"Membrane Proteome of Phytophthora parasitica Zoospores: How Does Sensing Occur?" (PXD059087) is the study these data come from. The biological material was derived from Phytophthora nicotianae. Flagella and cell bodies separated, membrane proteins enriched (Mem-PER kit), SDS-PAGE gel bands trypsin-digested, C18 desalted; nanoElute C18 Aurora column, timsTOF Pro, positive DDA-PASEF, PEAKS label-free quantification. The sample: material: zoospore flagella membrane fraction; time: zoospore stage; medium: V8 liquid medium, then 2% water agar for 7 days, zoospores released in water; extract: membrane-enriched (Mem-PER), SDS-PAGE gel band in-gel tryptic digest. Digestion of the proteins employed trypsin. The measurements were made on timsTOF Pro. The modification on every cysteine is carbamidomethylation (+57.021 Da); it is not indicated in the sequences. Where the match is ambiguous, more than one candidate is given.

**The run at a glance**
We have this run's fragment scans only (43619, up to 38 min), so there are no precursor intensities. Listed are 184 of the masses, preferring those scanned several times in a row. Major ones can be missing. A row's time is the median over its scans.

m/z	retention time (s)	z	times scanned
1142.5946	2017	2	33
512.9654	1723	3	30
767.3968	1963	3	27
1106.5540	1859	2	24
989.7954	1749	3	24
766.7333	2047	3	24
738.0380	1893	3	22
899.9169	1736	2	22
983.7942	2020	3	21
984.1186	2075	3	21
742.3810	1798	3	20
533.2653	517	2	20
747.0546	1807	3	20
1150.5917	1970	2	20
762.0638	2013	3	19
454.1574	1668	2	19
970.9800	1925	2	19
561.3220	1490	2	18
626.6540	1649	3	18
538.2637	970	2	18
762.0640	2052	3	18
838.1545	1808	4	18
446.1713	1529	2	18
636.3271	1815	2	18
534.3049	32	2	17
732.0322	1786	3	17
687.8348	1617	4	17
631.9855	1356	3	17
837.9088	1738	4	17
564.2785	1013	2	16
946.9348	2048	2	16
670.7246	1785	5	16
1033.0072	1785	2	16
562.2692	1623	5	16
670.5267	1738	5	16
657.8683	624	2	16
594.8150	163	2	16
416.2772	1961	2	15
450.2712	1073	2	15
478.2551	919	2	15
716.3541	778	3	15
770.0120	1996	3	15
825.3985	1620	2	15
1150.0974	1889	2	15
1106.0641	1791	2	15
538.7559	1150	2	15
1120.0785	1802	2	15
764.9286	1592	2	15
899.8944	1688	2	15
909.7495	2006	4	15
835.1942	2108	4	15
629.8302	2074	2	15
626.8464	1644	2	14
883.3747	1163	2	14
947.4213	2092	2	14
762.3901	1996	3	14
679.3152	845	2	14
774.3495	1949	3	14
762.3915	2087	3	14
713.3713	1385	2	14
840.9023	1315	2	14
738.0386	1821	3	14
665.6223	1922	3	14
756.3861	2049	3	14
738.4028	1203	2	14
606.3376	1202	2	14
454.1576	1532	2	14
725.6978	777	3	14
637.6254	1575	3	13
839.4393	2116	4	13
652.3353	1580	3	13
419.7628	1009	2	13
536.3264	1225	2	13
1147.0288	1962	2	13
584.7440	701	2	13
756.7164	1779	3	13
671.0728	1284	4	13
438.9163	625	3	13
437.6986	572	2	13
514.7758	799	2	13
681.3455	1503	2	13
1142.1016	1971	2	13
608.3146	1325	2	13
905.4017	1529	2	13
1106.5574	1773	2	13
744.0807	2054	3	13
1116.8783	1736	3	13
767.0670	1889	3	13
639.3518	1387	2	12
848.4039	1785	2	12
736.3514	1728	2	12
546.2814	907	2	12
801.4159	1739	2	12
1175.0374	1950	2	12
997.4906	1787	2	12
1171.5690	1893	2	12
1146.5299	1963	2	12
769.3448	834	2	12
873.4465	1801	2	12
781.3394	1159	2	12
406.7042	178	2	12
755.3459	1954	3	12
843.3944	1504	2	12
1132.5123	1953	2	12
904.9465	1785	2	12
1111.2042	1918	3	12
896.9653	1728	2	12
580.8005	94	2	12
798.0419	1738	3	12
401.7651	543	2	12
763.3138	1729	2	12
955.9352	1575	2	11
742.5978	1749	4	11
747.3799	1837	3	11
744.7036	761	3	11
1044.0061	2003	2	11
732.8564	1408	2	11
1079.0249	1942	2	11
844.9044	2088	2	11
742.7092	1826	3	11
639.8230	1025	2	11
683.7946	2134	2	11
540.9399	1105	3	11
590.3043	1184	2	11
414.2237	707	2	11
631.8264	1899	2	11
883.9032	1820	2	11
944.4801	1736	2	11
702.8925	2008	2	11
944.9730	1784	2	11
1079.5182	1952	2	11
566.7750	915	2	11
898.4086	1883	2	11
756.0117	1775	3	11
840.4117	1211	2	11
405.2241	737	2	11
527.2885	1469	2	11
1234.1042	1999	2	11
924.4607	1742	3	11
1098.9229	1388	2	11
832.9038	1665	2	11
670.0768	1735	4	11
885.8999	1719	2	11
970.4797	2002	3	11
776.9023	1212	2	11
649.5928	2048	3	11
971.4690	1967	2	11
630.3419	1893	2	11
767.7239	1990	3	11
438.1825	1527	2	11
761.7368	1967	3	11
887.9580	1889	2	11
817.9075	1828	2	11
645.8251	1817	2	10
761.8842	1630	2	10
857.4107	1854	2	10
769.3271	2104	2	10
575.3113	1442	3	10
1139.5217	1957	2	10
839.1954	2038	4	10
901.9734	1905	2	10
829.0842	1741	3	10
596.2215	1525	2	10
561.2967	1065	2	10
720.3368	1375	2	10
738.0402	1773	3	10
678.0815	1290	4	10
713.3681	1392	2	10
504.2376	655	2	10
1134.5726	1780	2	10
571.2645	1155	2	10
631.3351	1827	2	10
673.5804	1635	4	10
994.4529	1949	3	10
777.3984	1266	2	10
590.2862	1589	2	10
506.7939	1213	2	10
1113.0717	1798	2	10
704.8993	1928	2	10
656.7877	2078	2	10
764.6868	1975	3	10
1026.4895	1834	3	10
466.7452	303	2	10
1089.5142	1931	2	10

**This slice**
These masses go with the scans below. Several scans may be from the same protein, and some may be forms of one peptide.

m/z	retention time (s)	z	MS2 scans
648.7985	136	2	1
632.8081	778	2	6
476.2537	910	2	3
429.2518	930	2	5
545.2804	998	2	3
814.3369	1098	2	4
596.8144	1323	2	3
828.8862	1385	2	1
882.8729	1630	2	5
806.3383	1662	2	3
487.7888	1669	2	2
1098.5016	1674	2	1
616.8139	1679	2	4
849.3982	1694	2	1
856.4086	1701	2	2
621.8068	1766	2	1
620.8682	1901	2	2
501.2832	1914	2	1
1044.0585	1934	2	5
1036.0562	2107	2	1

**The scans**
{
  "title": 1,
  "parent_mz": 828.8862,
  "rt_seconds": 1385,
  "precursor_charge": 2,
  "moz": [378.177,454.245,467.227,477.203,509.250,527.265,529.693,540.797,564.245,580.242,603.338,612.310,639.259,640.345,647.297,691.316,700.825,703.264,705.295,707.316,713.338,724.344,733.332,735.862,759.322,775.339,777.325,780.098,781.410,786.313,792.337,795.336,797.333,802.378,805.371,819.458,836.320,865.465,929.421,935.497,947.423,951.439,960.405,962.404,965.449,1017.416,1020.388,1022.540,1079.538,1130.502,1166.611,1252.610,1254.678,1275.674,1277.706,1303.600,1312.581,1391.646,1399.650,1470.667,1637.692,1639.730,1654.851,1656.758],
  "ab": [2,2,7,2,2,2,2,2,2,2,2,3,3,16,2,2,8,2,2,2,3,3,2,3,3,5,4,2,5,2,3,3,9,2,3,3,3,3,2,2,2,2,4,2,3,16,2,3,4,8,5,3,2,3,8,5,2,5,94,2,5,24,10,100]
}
Best hit: WAPTAIGYSAQGM(ox)CK
Confidence: near certain, 99%
Other possibilities: none in contention
Fragment matches: 509.250: b5-H2O; 527.265: b5; 639.259: y5; 640.345: b6; 691.316: y13-H2O²⁺; 733.332: y7-CH4SO; 797.333: y7; 960.405: y8; 1017.416: y9; 1130.502: y10; 1399.650: y13; 1470.667: y14; 1656.758: precursor

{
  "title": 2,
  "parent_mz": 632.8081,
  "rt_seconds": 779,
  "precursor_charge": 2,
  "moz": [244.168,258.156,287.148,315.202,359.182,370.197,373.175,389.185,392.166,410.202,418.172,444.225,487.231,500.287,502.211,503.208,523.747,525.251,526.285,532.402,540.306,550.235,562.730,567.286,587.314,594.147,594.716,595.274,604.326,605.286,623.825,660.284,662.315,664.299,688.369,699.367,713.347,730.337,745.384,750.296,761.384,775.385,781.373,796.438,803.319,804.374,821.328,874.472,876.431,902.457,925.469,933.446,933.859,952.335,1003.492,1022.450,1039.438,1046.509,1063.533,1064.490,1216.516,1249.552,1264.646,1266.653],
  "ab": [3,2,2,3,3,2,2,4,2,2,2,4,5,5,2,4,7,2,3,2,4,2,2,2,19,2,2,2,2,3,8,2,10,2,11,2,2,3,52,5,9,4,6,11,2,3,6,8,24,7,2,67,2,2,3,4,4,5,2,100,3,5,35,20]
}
Best hit: TVMGMGTSGGAAPK
Confidence: near certain, 99%
Other possibilities: none in contention
Fragment matches: 244.168: y2; 315.202: y3; 389.185: b4; 500.287: y6; 502.211: b5-H2O; 523.747: y12-H2O²⁺; 587.314: y7; 660.284: b7-H2O; 688.369: y8; 745.384: y9; 876.431: y10; 933.446: y11; 1064.490: y12

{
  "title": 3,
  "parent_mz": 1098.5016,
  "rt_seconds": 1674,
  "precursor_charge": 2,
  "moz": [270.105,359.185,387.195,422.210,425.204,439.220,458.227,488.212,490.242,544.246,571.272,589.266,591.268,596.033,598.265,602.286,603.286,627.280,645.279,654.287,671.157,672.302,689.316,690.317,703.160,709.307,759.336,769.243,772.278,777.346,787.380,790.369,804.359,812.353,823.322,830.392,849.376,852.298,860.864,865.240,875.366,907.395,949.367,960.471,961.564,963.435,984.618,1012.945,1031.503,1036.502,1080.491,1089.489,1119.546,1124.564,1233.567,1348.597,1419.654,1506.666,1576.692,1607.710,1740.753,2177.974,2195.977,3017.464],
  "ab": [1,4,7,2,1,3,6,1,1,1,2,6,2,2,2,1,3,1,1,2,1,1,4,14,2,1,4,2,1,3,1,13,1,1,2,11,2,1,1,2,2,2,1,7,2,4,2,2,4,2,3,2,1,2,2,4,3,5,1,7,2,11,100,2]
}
Best hit: TADVAMTSADDSAGLTSYYEK
Confidence: very likely, 90%
Other possibilities: none in contention
Fragment matches: 270.105: b3-H2O; 387.195: b4; 439.220: y3; 458.227: b5; 589.266: b6; 602.286: y4; 672.302: b7-H2O; 689.316: y5; 690.317: b7; 759.336: b8-H2O; 777.346: b8; 790.369: y6; 804.359: y15²⁺; 860.864: y16-H2O²⁺; 960.471: y8; 1031.503: y9; 1089.489: precursor-H2O²⁺; 1233.567: y11; 1348.597: y12; 1506.666: y14; 1576.692: b17-H2O; 1607.710: y15; 2195.977: precursor

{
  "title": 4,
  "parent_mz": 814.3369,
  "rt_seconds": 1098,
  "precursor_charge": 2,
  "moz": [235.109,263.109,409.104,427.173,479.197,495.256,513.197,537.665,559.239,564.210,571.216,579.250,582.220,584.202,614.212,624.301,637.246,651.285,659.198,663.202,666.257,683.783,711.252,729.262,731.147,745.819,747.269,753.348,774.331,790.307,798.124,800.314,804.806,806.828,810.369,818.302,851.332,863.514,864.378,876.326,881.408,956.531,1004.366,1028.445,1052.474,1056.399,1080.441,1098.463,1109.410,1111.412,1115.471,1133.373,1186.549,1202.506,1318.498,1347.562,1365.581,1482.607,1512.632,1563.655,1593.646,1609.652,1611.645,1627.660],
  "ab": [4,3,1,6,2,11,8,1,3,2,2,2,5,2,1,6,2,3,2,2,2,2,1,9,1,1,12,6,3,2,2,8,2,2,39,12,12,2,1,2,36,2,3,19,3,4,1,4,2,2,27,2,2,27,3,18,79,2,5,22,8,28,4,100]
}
Best hit: DFYSSM(ox)AGEENAYK
Confidence: near certain, 99%
Other possibilities: none in contention
Fragment matches: 235.109: a2; 495.256: y4; 513.197: b4; 582.220: b5-H2O; 624.301: y5; 729.262: b6-H2O; 747.269: b6; 753.348: y6; 790.307: a7; 810.369: y7; 818.302: b7; 864.378: y8-NH3; 881.408: y8; 1004.366: b9; 1028.445: y9; 1115.471: y10; 1202.506: y11; 1318.498: b12; 1347.562: y12-H2O; 1365.581: y12; 1512.632: y13; 1627.660: precursor

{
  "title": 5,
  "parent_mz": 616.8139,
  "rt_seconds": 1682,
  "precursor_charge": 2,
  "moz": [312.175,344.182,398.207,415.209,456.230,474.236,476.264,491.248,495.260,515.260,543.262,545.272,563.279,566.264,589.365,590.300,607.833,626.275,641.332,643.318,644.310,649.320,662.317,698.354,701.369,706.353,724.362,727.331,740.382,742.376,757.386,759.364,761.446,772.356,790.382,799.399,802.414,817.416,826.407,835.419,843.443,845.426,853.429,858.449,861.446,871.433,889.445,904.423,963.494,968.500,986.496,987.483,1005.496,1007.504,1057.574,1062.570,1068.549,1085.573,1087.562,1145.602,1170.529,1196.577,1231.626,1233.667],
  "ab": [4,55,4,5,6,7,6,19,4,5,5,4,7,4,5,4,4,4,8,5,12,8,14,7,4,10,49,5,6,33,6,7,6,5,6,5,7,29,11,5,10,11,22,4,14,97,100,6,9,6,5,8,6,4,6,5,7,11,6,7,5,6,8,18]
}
Best hit: VQTSPAGTFPVE
Confidence: near certain, 99%
Other possibilities: none in contention
Fragment matches: 344.182: y3; 398.207: b4-H2O; 474.236: int PAGTF; 491.248: y4; 495.260: b5-H2O; 641.332: b7; 649.320: y6; 724.362: b8-H2O; 742.376: b8; 799.399: y8-H2O; 817.416: y8; 861.446: a9; 871.433: b9-H2O; 889.445: b9; 968.500: b10-H2O; 986.496: b10; 987.483: y10-H2O; 1005.496: y10; 1057.574: a11; 1068.549: b11-NH3; 1085.573: b11

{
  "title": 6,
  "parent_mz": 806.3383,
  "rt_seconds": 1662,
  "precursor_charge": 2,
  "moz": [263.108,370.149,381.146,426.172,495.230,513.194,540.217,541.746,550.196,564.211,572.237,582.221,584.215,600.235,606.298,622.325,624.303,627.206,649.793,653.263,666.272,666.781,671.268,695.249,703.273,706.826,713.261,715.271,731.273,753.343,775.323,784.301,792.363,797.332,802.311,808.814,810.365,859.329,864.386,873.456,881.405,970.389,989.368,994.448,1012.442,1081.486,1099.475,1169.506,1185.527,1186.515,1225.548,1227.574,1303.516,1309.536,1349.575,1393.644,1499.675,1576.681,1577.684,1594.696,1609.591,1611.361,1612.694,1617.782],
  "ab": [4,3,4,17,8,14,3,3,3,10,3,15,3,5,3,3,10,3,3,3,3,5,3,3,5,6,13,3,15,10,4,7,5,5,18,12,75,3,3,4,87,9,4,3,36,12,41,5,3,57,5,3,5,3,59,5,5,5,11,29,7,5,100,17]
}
Relative to scan 4, the neutral mass is about 16.00 Da lighter. The peaks in common include that scan's b4, y5, y6, y7 and y8. Moved by the same mass: scan 4's b6 to 731.273, b7 to 802.311, y9 to 1012.442, y10 to 1099.475, y11 to 1186.515.
Best hit: DFYSSMAGEENAYK
Confidence: near certain, 99%
Other possibilities: none in contention
Fragment matches: 426.172: b3; 513.194: b4; 572.237: a5; 582.221: b5-H2O; 600.235: b5; 606.298: y5-H2O; 624.303: y5; 666.781: y12-NH3²⁺; 713.261: b6-H2O; 731.273: b6; 753.343: y6; 784.301: b7-H2O; 792.363: y7-H2O; 797.332: precursor-H2O²⁺; 802.311: b7; 810.365: y7; 859.329: b8; 864.386: y8-NH3; 881.405: y8; 1012.442: y9; 1099.475: y10; 1186.515: y11; 1349.575: y12

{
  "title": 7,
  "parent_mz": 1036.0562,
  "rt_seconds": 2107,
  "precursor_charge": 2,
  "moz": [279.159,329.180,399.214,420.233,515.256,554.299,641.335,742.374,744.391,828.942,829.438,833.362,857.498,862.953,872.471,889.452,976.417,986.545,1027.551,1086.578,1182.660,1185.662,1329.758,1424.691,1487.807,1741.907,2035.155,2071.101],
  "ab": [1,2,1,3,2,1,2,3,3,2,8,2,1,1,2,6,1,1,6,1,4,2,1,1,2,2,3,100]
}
Relative to scan 5, the neutral mass is about 838.48 Da heavier. The peaks in common include scan 5's b7, b8 and b9. Shifted by that mass: that scan's y3 to 1182.660 (y12 here), y4 to 1329.758 (y13 here), y6 to 1487.807 (y15 here).
Best hit: VQTSPAGTFPVELGPAVAAMK
Confidence: very likely, 90%
Other possibilities: none in contention
Fragment matches: 329.180: b3; 420.233: y4; 641.335: b7; 742.374: b8; 744.391: y15²⁺; 857.498: y9; 862.953: y18-H2O²⁺; 889.452: b9; 986.545: y10; 1027.551: precursor-NH3²⁺; 1182.660: y12; 1329.758: y13; 1487.807: y15; 2071.101: precursor

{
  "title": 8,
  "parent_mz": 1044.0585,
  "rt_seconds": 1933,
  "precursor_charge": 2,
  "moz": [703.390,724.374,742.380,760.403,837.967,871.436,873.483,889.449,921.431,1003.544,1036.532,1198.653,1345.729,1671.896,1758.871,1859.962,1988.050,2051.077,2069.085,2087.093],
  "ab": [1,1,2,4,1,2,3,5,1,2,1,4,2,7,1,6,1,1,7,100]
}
Compared with scan 7, this peptide measures about 16.00 Da heavier. The peaks in common include scan 7's b8 and b9. Shifted by that mass: that scan's y9 to 873.483, y12 to 1198.653.
Best hit: VQTSPAGTFPVELGPAVAAM(ox)K
Confidence: very likely, 90%
Other possibilities: none in contention
Fragment matches: 703.390: y7; 724.374: b8-H2O; 742.380: b8; 760.403: y8; 871.436: b9-H2O; 873.483: y9; 889.449: b9; 1198.653: y12; 1345.729: y13; 1671.896: y17; 1859.962: y19; 1988.050: y20; 2087.093: precursor

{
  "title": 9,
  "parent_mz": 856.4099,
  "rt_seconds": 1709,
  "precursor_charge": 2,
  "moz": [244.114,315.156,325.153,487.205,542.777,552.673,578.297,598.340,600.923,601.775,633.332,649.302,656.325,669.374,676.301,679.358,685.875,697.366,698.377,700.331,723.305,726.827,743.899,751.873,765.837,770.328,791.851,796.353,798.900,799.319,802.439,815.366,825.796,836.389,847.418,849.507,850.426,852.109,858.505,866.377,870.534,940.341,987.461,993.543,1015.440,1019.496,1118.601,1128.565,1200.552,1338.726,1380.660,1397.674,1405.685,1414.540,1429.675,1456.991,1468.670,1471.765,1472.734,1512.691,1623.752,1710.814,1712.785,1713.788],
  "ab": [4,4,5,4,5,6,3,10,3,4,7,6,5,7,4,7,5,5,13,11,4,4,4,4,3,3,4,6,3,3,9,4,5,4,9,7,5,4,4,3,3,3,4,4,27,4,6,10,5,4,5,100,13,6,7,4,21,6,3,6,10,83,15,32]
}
Best hit: no reliable match

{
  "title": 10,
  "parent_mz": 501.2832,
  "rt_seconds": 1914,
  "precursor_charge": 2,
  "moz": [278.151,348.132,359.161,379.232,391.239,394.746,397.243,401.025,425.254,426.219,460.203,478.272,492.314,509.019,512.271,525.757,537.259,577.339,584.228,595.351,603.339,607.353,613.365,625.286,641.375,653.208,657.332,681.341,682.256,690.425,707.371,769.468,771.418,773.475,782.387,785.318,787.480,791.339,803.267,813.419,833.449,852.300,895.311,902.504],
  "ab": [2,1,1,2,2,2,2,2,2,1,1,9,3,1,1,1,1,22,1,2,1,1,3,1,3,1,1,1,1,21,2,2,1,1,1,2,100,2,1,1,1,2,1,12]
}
Best hit: VDPLVSLMK
Confidence: very likely, 90%
Other possibilities: none in contention
Fragment matches: 278.151: y2; 391.239: y3; 397.243: int PLVS; 478.272: y4; 577.339: y5; 641.375: int PLVSLM; 690.425: y6; 769.468: y7-H2O; 787.480: y7; 902.504: y8

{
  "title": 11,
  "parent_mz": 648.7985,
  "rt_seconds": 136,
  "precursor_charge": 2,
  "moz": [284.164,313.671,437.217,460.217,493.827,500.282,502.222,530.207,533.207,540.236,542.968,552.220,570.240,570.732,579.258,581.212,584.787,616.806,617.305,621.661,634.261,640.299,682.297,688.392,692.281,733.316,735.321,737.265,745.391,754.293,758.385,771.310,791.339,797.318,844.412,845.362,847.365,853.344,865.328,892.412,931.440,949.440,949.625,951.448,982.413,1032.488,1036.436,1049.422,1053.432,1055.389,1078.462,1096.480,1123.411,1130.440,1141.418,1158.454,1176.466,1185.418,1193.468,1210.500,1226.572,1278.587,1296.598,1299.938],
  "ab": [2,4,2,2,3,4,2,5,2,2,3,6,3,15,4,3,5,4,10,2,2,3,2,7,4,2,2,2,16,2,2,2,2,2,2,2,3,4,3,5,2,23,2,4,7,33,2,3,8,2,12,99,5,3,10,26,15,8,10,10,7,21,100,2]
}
Relative to scan 2, this peptide measures about 31.98 Da heavier. Shared peaks include scan 2's y6 and y9. Moved by the same mass: scan 2's y12 to 1096.480.
Best hit: TVM(ox)GM(ox)GTSGGAAPK
Confidence: near certain, 99%
Other possibilities: none in contention
Fragment matches: 500.282: y6; 540.236: y12-NH3²⁺; 552.220: b5; 616.806: precursor-CH4SO²⁺; 640.299: precursor-NH3²⁺; 692.281: b7-H2O; 733.316: b8-CH4SO; 745.391: y9; 797.318: b8; 847.365: b10-CH4SO; 892.412: y10; 931.440: y11-H2O; 949.440: y11; 982.413: b11; 1053.432: b12; 1078.462: y12-H2O; 1096.480: y12; 1296.598: precursor

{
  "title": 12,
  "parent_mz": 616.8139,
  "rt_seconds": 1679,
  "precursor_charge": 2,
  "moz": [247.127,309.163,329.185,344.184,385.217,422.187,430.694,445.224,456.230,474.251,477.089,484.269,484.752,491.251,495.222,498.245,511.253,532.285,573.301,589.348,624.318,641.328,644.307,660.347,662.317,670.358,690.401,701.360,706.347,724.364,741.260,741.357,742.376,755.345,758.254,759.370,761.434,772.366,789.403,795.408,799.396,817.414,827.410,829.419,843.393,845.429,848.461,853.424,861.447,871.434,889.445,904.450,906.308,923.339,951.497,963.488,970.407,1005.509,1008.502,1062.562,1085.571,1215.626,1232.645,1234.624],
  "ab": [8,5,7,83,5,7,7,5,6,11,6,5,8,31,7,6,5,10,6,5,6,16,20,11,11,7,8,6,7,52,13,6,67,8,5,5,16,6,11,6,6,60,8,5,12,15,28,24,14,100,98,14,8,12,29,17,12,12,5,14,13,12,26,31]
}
Same precursor as scan 5 and at about the same time. Shared peaks include that scan's b7, b8, b9, b11, y3, y4 and y8.
Best hit: VQTSPAGTFPVE
Confidence: near certain, 99%
Other possibilities: none in contention
Fragment matches: 247.127: y2; 329.185: b3; 344.184: y3; 491.251: y4; 641.328: b7; 724.364: b8-H2O; 742.376: b8; 799.396: y8-H2O; 817.414: y8; 861.447: a9; 871.434: b9-H2O; 889.445: b9; 904.450: y9; 1085.571: b11

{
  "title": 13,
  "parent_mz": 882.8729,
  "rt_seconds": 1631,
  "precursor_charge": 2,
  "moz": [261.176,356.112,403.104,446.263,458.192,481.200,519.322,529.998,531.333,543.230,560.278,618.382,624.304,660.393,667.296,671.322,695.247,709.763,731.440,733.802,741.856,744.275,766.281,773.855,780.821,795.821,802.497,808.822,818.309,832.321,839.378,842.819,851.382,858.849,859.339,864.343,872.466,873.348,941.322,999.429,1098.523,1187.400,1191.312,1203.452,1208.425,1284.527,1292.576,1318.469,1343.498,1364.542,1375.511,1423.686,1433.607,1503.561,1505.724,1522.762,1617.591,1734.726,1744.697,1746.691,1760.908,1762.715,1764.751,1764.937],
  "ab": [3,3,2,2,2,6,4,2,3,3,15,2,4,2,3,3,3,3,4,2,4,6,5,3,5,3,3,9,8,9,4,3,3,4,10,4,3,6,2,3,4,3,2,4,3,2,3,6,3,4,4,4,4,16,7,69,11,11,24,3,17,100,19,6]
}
Best hit: not identified

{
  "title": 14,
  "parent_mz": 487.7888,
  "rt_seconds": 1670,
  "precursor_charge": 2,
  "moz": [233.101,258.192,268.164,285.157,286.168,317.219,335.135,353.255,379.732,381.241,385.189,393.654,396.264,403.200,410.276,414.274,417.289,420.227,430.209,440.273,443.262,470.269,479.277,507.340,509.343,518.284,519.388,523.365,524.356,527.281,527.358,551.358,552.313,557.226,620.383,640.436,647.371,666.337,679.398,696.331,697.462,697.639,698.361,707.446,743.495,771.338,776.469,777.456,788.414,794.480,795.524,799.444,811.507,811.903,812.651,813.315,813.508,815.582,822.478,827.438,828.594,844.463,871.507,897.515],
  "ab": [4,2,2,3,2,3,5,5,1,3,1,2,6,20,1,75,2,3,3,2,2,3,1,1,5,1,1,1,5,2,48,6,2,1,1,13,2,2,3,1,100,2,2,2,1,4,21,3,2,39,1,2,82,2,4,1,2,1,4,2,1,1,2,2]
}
Best hit: YNGLLPGLK
Confidence: near certain, 99%
Other possibilities: none in contention
Fragment matches: 268.164: int LPG; 285.157: int NGL; 317.219: y3; 335.135: b3; 396.264: y4-H2O; 414.274: y4; 430.209: b4-H2O; 479.277: precursor-NH3²⁺; 527.358: y5; 640.436: y6; 697.462: y7; 698.361: b7-NH3; 794.480: y8-NH3; 811.507: y8

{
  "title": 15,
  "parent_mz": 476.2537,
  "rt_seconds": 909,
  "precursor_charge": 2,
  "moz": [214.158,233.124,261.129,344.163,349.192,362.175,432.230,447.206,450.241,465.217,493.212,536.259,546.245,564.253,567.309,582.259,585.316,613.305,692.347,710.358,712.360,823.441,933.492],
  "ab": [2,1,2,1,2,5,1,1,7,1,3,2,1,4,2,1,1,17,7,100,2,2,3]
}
Best hit: QIPYTMAK
Confidence: near certain, 99%
Other possibilities: none in contention
Fragment matches: 214.158: a2; 344.163: int PYT-H2O; 349.192: y3; 362.175: int PYT; 432.230: y4-H2O; 450.241: y4; 493.212: int PYTM; 564.253: int PYTMA; 613.305: y5; 692.347: y6-H2O; 710.358: y6; 823.441: y7

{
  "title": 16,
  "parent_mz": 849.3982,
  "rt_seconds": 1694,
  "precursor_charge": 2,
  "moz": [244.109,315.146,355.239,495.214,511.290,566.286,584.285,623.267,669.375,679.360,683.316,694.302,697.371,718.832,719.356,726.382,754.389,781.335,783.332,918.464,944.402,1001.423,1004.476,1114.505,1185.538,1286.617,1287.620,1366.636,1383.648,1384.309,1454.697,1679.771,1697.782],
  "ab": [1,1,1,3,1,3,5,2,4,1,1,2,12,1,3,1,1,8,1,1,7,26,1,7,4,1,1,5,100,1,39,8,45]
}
Best hit: GWAPTAIGYSAQGMCK
Confidence: near certain, 99%
Other possibilities: none in contention
Fragment matches: 244.109: b2; 315.146: b3; 495.214: y4; 584.285: b6; 623.267: y5; 669.375: a7; 679.360: b7-H2O; 683.316: y13-H2O²⁺; 694.302: y6; 697.371: b7; 718.832: y14-H2O²⁺; 754.389: b8; 781.335: y7; 944.402: y8; 1001.423: y9; 1004.476: b10; 1114.505: y10; 1185.538: y11; 1366.636: y13-NH3; 1383.648: y13; 1454.697: y14; 1697.782: precursor

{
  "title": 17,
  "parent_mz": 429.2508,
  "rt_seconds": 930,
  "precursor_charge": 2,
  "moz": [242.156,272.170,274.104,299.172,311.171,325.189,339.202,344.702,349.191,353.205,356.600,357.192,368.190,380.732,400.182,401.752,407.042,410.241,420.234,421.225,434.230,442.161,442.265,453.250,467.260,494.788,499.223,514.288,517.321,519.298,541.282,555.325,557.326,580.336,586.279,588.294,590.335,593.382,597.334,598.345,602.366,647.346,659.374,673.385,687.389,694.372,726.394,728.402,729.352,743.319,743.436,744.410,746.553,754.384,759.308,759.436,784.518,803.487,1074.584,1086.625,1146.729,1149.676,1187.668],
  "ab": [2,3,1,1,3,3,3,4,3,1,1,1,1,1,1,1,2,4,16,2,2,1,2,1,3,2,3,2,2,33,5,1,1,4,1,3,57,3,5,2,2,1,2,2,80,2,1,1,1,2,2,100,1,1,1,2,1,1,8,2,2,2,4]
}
Best hit: LGPAVAAMK
Confidence: near certain, 99%
Other possibilities: none in contention
Fragment matches: 325.189: int GPAV; 339.202: b4; 349.191: y3; 410.241: int PAVAA; 420.234: y4; 519.298: y5; 541.282: int PAVAAM; 590.335: y6; 687.389: y7; 744.410: y8

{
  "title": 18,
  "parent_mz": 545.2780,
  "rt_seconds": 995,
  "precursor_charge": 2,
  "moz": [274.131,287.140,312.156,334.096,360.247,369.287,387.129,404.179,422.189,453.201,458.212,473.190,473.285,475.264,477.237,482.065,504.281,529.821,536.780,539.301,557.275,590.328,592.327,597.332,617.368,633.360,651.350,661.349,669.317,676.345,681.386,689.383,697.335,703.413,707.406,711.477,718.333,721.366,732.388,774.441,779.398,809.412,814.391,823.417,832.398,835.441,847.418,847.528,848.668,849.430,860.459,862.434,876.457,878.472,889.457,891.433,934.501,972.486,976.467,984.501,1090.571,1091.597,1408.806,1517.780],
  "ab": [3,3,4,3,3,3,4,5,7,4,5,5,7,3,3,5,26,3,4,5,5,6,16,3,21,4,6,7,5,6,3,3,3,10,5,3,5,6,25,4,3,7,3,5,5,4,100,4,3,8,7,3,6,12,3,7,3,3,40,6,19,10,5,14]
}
Best hit: LEDDIVTER
Confidence: very likely, 90%
Other possibilities: none in contention
Fragment matches: 287.140: y2-NH3; 473.190: b4; 504.281: y4; 617.368: y5; 732.388: y6; 847.418: y7; 976.467: y8

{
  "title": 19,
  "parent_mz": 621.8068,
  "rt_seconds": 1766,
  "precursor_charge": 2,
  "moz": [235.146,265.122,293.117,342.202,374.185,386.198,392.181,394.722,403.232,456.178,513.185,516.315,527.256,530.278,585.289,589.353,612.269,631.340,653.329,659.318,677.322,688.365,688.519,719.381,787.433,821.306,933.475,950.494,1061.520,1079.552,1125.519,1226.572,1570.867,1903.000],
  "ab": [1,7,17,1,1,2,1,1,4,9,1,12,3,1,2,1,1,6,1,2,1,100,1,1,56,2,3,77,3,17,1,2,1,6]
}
Best hit: YEYVGDILDR
Confidence: near certain, 99%
Other possibilities: none in contention
Fragment matches: 265.122: a2; 293.117: b2; 342.202: int DIL; 392.181: int EYV; 403.232: y3; 456.178: b3; 516.315: y4; 612.269: b5; 631.340: y5; 688.365: y6; 787.433: y7; 933.475: y8-NH3; 950.494: y8; 1061.520: y9-H2O; 1079.552: y9

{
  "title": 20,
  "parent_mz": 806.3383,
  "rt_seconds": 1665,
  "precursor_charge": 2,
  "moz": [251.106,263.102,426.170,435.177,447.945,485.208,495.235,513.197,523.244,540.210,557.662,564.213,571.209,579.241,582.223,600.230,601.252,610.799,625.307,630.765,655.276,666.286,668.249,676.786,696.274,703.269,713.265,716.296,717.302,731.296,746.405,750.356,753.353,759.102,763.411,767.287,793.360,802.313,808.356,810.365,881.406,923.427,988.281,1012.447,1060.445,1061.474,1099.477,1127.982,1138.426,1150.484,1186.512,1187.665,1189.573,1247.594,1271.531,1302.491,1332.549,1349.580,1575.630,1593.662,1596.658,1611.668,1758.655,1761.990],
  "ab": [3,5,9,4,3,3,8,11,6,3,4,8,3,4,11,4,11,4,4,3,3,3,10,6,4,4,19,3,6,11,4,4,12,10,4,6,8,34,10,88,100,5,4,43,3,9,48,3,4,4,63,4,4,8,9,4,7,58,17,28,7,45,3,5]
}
The same precursor as scan 6 and at about the same time. Shared peaks include scan 6's b7, y6, y7, y8, y9, y10, y11 and y12.
Best hit: DFYSSMAGEENAYK
Confidence: near certain, 99%
Other possibilities: none in contention
Fragment matches: 251.106: int YS; 263.102: b2; 426.170: b3; 485.208: a4; 513.197: b4; 582.223: b5-H2O; 600.230: b5; 666.286: y12-H2O²⁺; 713.265: b6-H2O; 753.353: y6; 802.313: b7; 810.365: y7; 881.406: y8; 1012.447: y9; 1099.477: y10; 1186.512: y11; 1302.491: b12; 1332.549: y12-NH3; 1349.580: y12; 1611.668: precursor

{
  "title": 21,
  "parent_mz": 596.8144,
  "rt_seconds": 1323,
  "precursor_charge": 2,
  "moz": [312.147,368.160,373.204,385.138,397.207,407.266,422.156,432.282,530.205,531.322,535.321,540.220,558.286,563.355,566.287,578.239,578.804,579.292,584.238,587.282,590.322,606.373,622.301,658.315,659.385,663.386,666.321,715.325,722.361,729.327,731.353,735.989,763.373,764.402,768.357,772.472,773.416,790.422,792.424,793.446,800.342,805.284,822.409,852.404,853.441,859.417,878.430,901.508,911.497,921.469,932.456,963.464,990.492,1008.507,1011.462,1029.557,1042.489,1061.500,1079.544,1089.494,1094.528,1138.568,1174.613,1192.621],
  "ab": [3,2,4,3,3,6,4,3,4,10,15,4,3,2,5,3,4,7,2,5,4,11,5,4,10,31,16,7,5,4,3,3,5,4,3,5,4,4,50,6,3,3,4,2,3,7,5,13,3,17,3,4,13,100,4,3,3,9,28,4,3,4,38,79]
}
Best hit: IASEEGAGALFK
Confidence: near certain, 99%
Other possibilities: none in contention
Fragment matches: 407.266: y3; 535.321: y5; 606.373: y6; 658.315: b7; 663.386: y7; 715.325: b8; 768.357: b9-H2O; 792.424: y8; 921.469: y9; 990.492: y10-H2O; 1008.507: y10; 1079.544: y11; 1192.621: precursor

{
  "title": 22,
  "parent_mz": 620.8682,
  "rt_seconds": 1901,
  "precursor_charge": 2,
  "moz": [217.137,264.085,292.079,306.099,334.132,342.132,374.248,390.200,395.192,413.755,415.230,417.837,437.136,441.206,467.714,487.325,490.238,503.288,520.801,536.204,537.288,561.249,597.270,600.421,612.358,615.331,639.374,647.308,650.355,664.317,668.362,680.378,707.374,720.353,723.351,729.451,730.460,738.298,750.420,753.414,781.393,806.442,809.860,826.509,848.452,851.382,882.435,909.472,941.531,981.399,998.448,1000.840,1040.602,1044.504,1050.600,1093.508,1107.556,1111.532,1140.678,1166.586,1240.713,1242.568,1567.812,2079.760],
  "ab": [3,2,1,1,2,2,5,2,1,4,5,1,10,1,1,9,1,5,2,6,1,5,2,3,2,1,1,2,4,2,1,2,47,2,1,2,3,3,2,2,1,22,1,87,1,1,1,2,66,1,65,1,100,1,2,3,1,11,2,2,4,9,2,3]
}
Best hit: unidentified

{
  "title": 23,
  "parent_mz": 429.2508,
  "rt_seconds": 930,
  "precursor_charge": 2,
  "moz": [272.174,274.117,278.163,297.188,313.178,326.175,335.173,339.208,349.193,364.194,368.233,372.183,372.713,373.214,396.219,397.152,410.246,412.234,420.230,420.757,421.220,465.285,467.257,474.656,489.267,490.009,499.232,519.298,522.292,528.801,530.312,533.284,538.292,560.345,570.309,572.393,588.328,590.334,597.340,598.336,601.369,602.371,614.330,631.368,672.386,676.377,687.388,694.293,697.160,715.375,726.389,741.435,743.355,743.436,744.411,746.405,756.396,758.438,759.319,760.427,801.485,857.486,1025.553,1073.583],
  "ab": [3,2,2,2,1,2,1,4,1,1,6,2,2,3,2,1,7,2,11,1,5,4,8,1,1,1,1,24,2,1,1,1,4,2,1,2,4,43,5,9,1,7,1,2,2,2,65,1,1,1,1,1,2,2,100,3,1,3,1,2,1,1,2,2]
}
Same precursor as scan 17 and at about the same time. The peaks in common include scan 17's b4, y3, y4, y5, y6, y7 and y8.
Best hit: LGPAVAAMK
Confidence: near certain, 99%
Other possibilities: none in contention
Fragment matches: 339.208: b4; 349.193: y3; 364.194: y8-NH3²⁺; 372.713: y8²⁺; 420.230: y4; 519.298: y5; 590.334: y6; 687.388: y7; 744.411: y8

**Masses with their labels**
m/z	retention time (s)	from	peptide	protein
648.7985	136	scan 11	TVM(ox)GM(ox)GTSGGAAPK	Phosphate carrier protein (W2LSR8)
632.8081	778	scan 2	TVMGMGTSGGAAPK	Phosphate carrier protein (W2LSR8)
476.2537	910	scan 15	QIPYTMAK	Phosphate carrier protein (W2LSR8)
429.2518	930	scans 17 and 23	LGPAVAAMK	Phosphate carrier protein (W2LSR8)
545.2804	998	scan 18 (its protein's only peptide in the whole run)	LEDDIVTER	PX domain-containing protein (W2FKI5) (rests on one peptide)
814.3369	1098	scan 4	DFYSSM(ox)AGEENAYK	Phosphate carrier protein (W2LSR8)
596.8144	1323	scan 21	IASEEGAGALFK	Phosphate carrier protein (W2LSR8)
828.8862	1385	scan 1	WAPTAIGYSAQGM(ox)CK	Phosphate carrier protein (W2LSR8)
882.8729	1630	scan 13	not assigned	-
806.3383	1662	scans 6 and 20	DFYSSMAGEENAYK	Phosphate carrier protein (W2LSR8)
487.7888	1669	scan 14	YNGLLPGLK	Phosphate carrier protein (W2LSR8)
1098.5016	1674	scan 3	TADVAMTSADDSAGLTSYYEK	26S protease regulatory subunit 8 (W2LP13)
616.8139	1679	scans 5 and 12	VQTSPAGTFPVE	Phosphate carrier protein (W2LSR8)
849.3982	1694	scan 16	GWAPTAIGYSAQGMCK	Phosphate carrier protein (W2LSR8)
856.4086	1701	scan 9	not assigned	-
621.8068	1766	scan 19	YEYVGDILDR	YCII-related domain-containing protein (W2M4P9)
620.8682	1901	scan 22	not assigned	-
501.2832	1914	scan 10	VDPLVSLMK	26S protease regulatory subunit 8 (W2LP13)
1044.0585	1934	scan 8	VQTSPAGTFPVELGPAVAAM(ox)K	Phosphate carrier protein (W2LSR8)
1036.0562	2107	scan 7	VQTSPAGTFPVELGPAVAAMK	Phosphate carrier protein (W2LSR8)

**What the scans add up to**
- Scans 1, 2, 4, 5, 6, 7, 8, 11, 12, 14, 15, 16, 17, 20, 21 and 23: 10 peptides of Phosphate carrier protein (AM587_10009230, W2LSR8). These scans cover residues 86-94, 96-123, 132-145, 176-196, 216-223 and 330-343 of its 345 residues.
- Scans 3 and 10: 2 peptides of 26S protease regulatory subunit 8 (L914_03967, W2LP13). These scans cover residues 2-22 and 127-135 of its 401 residues.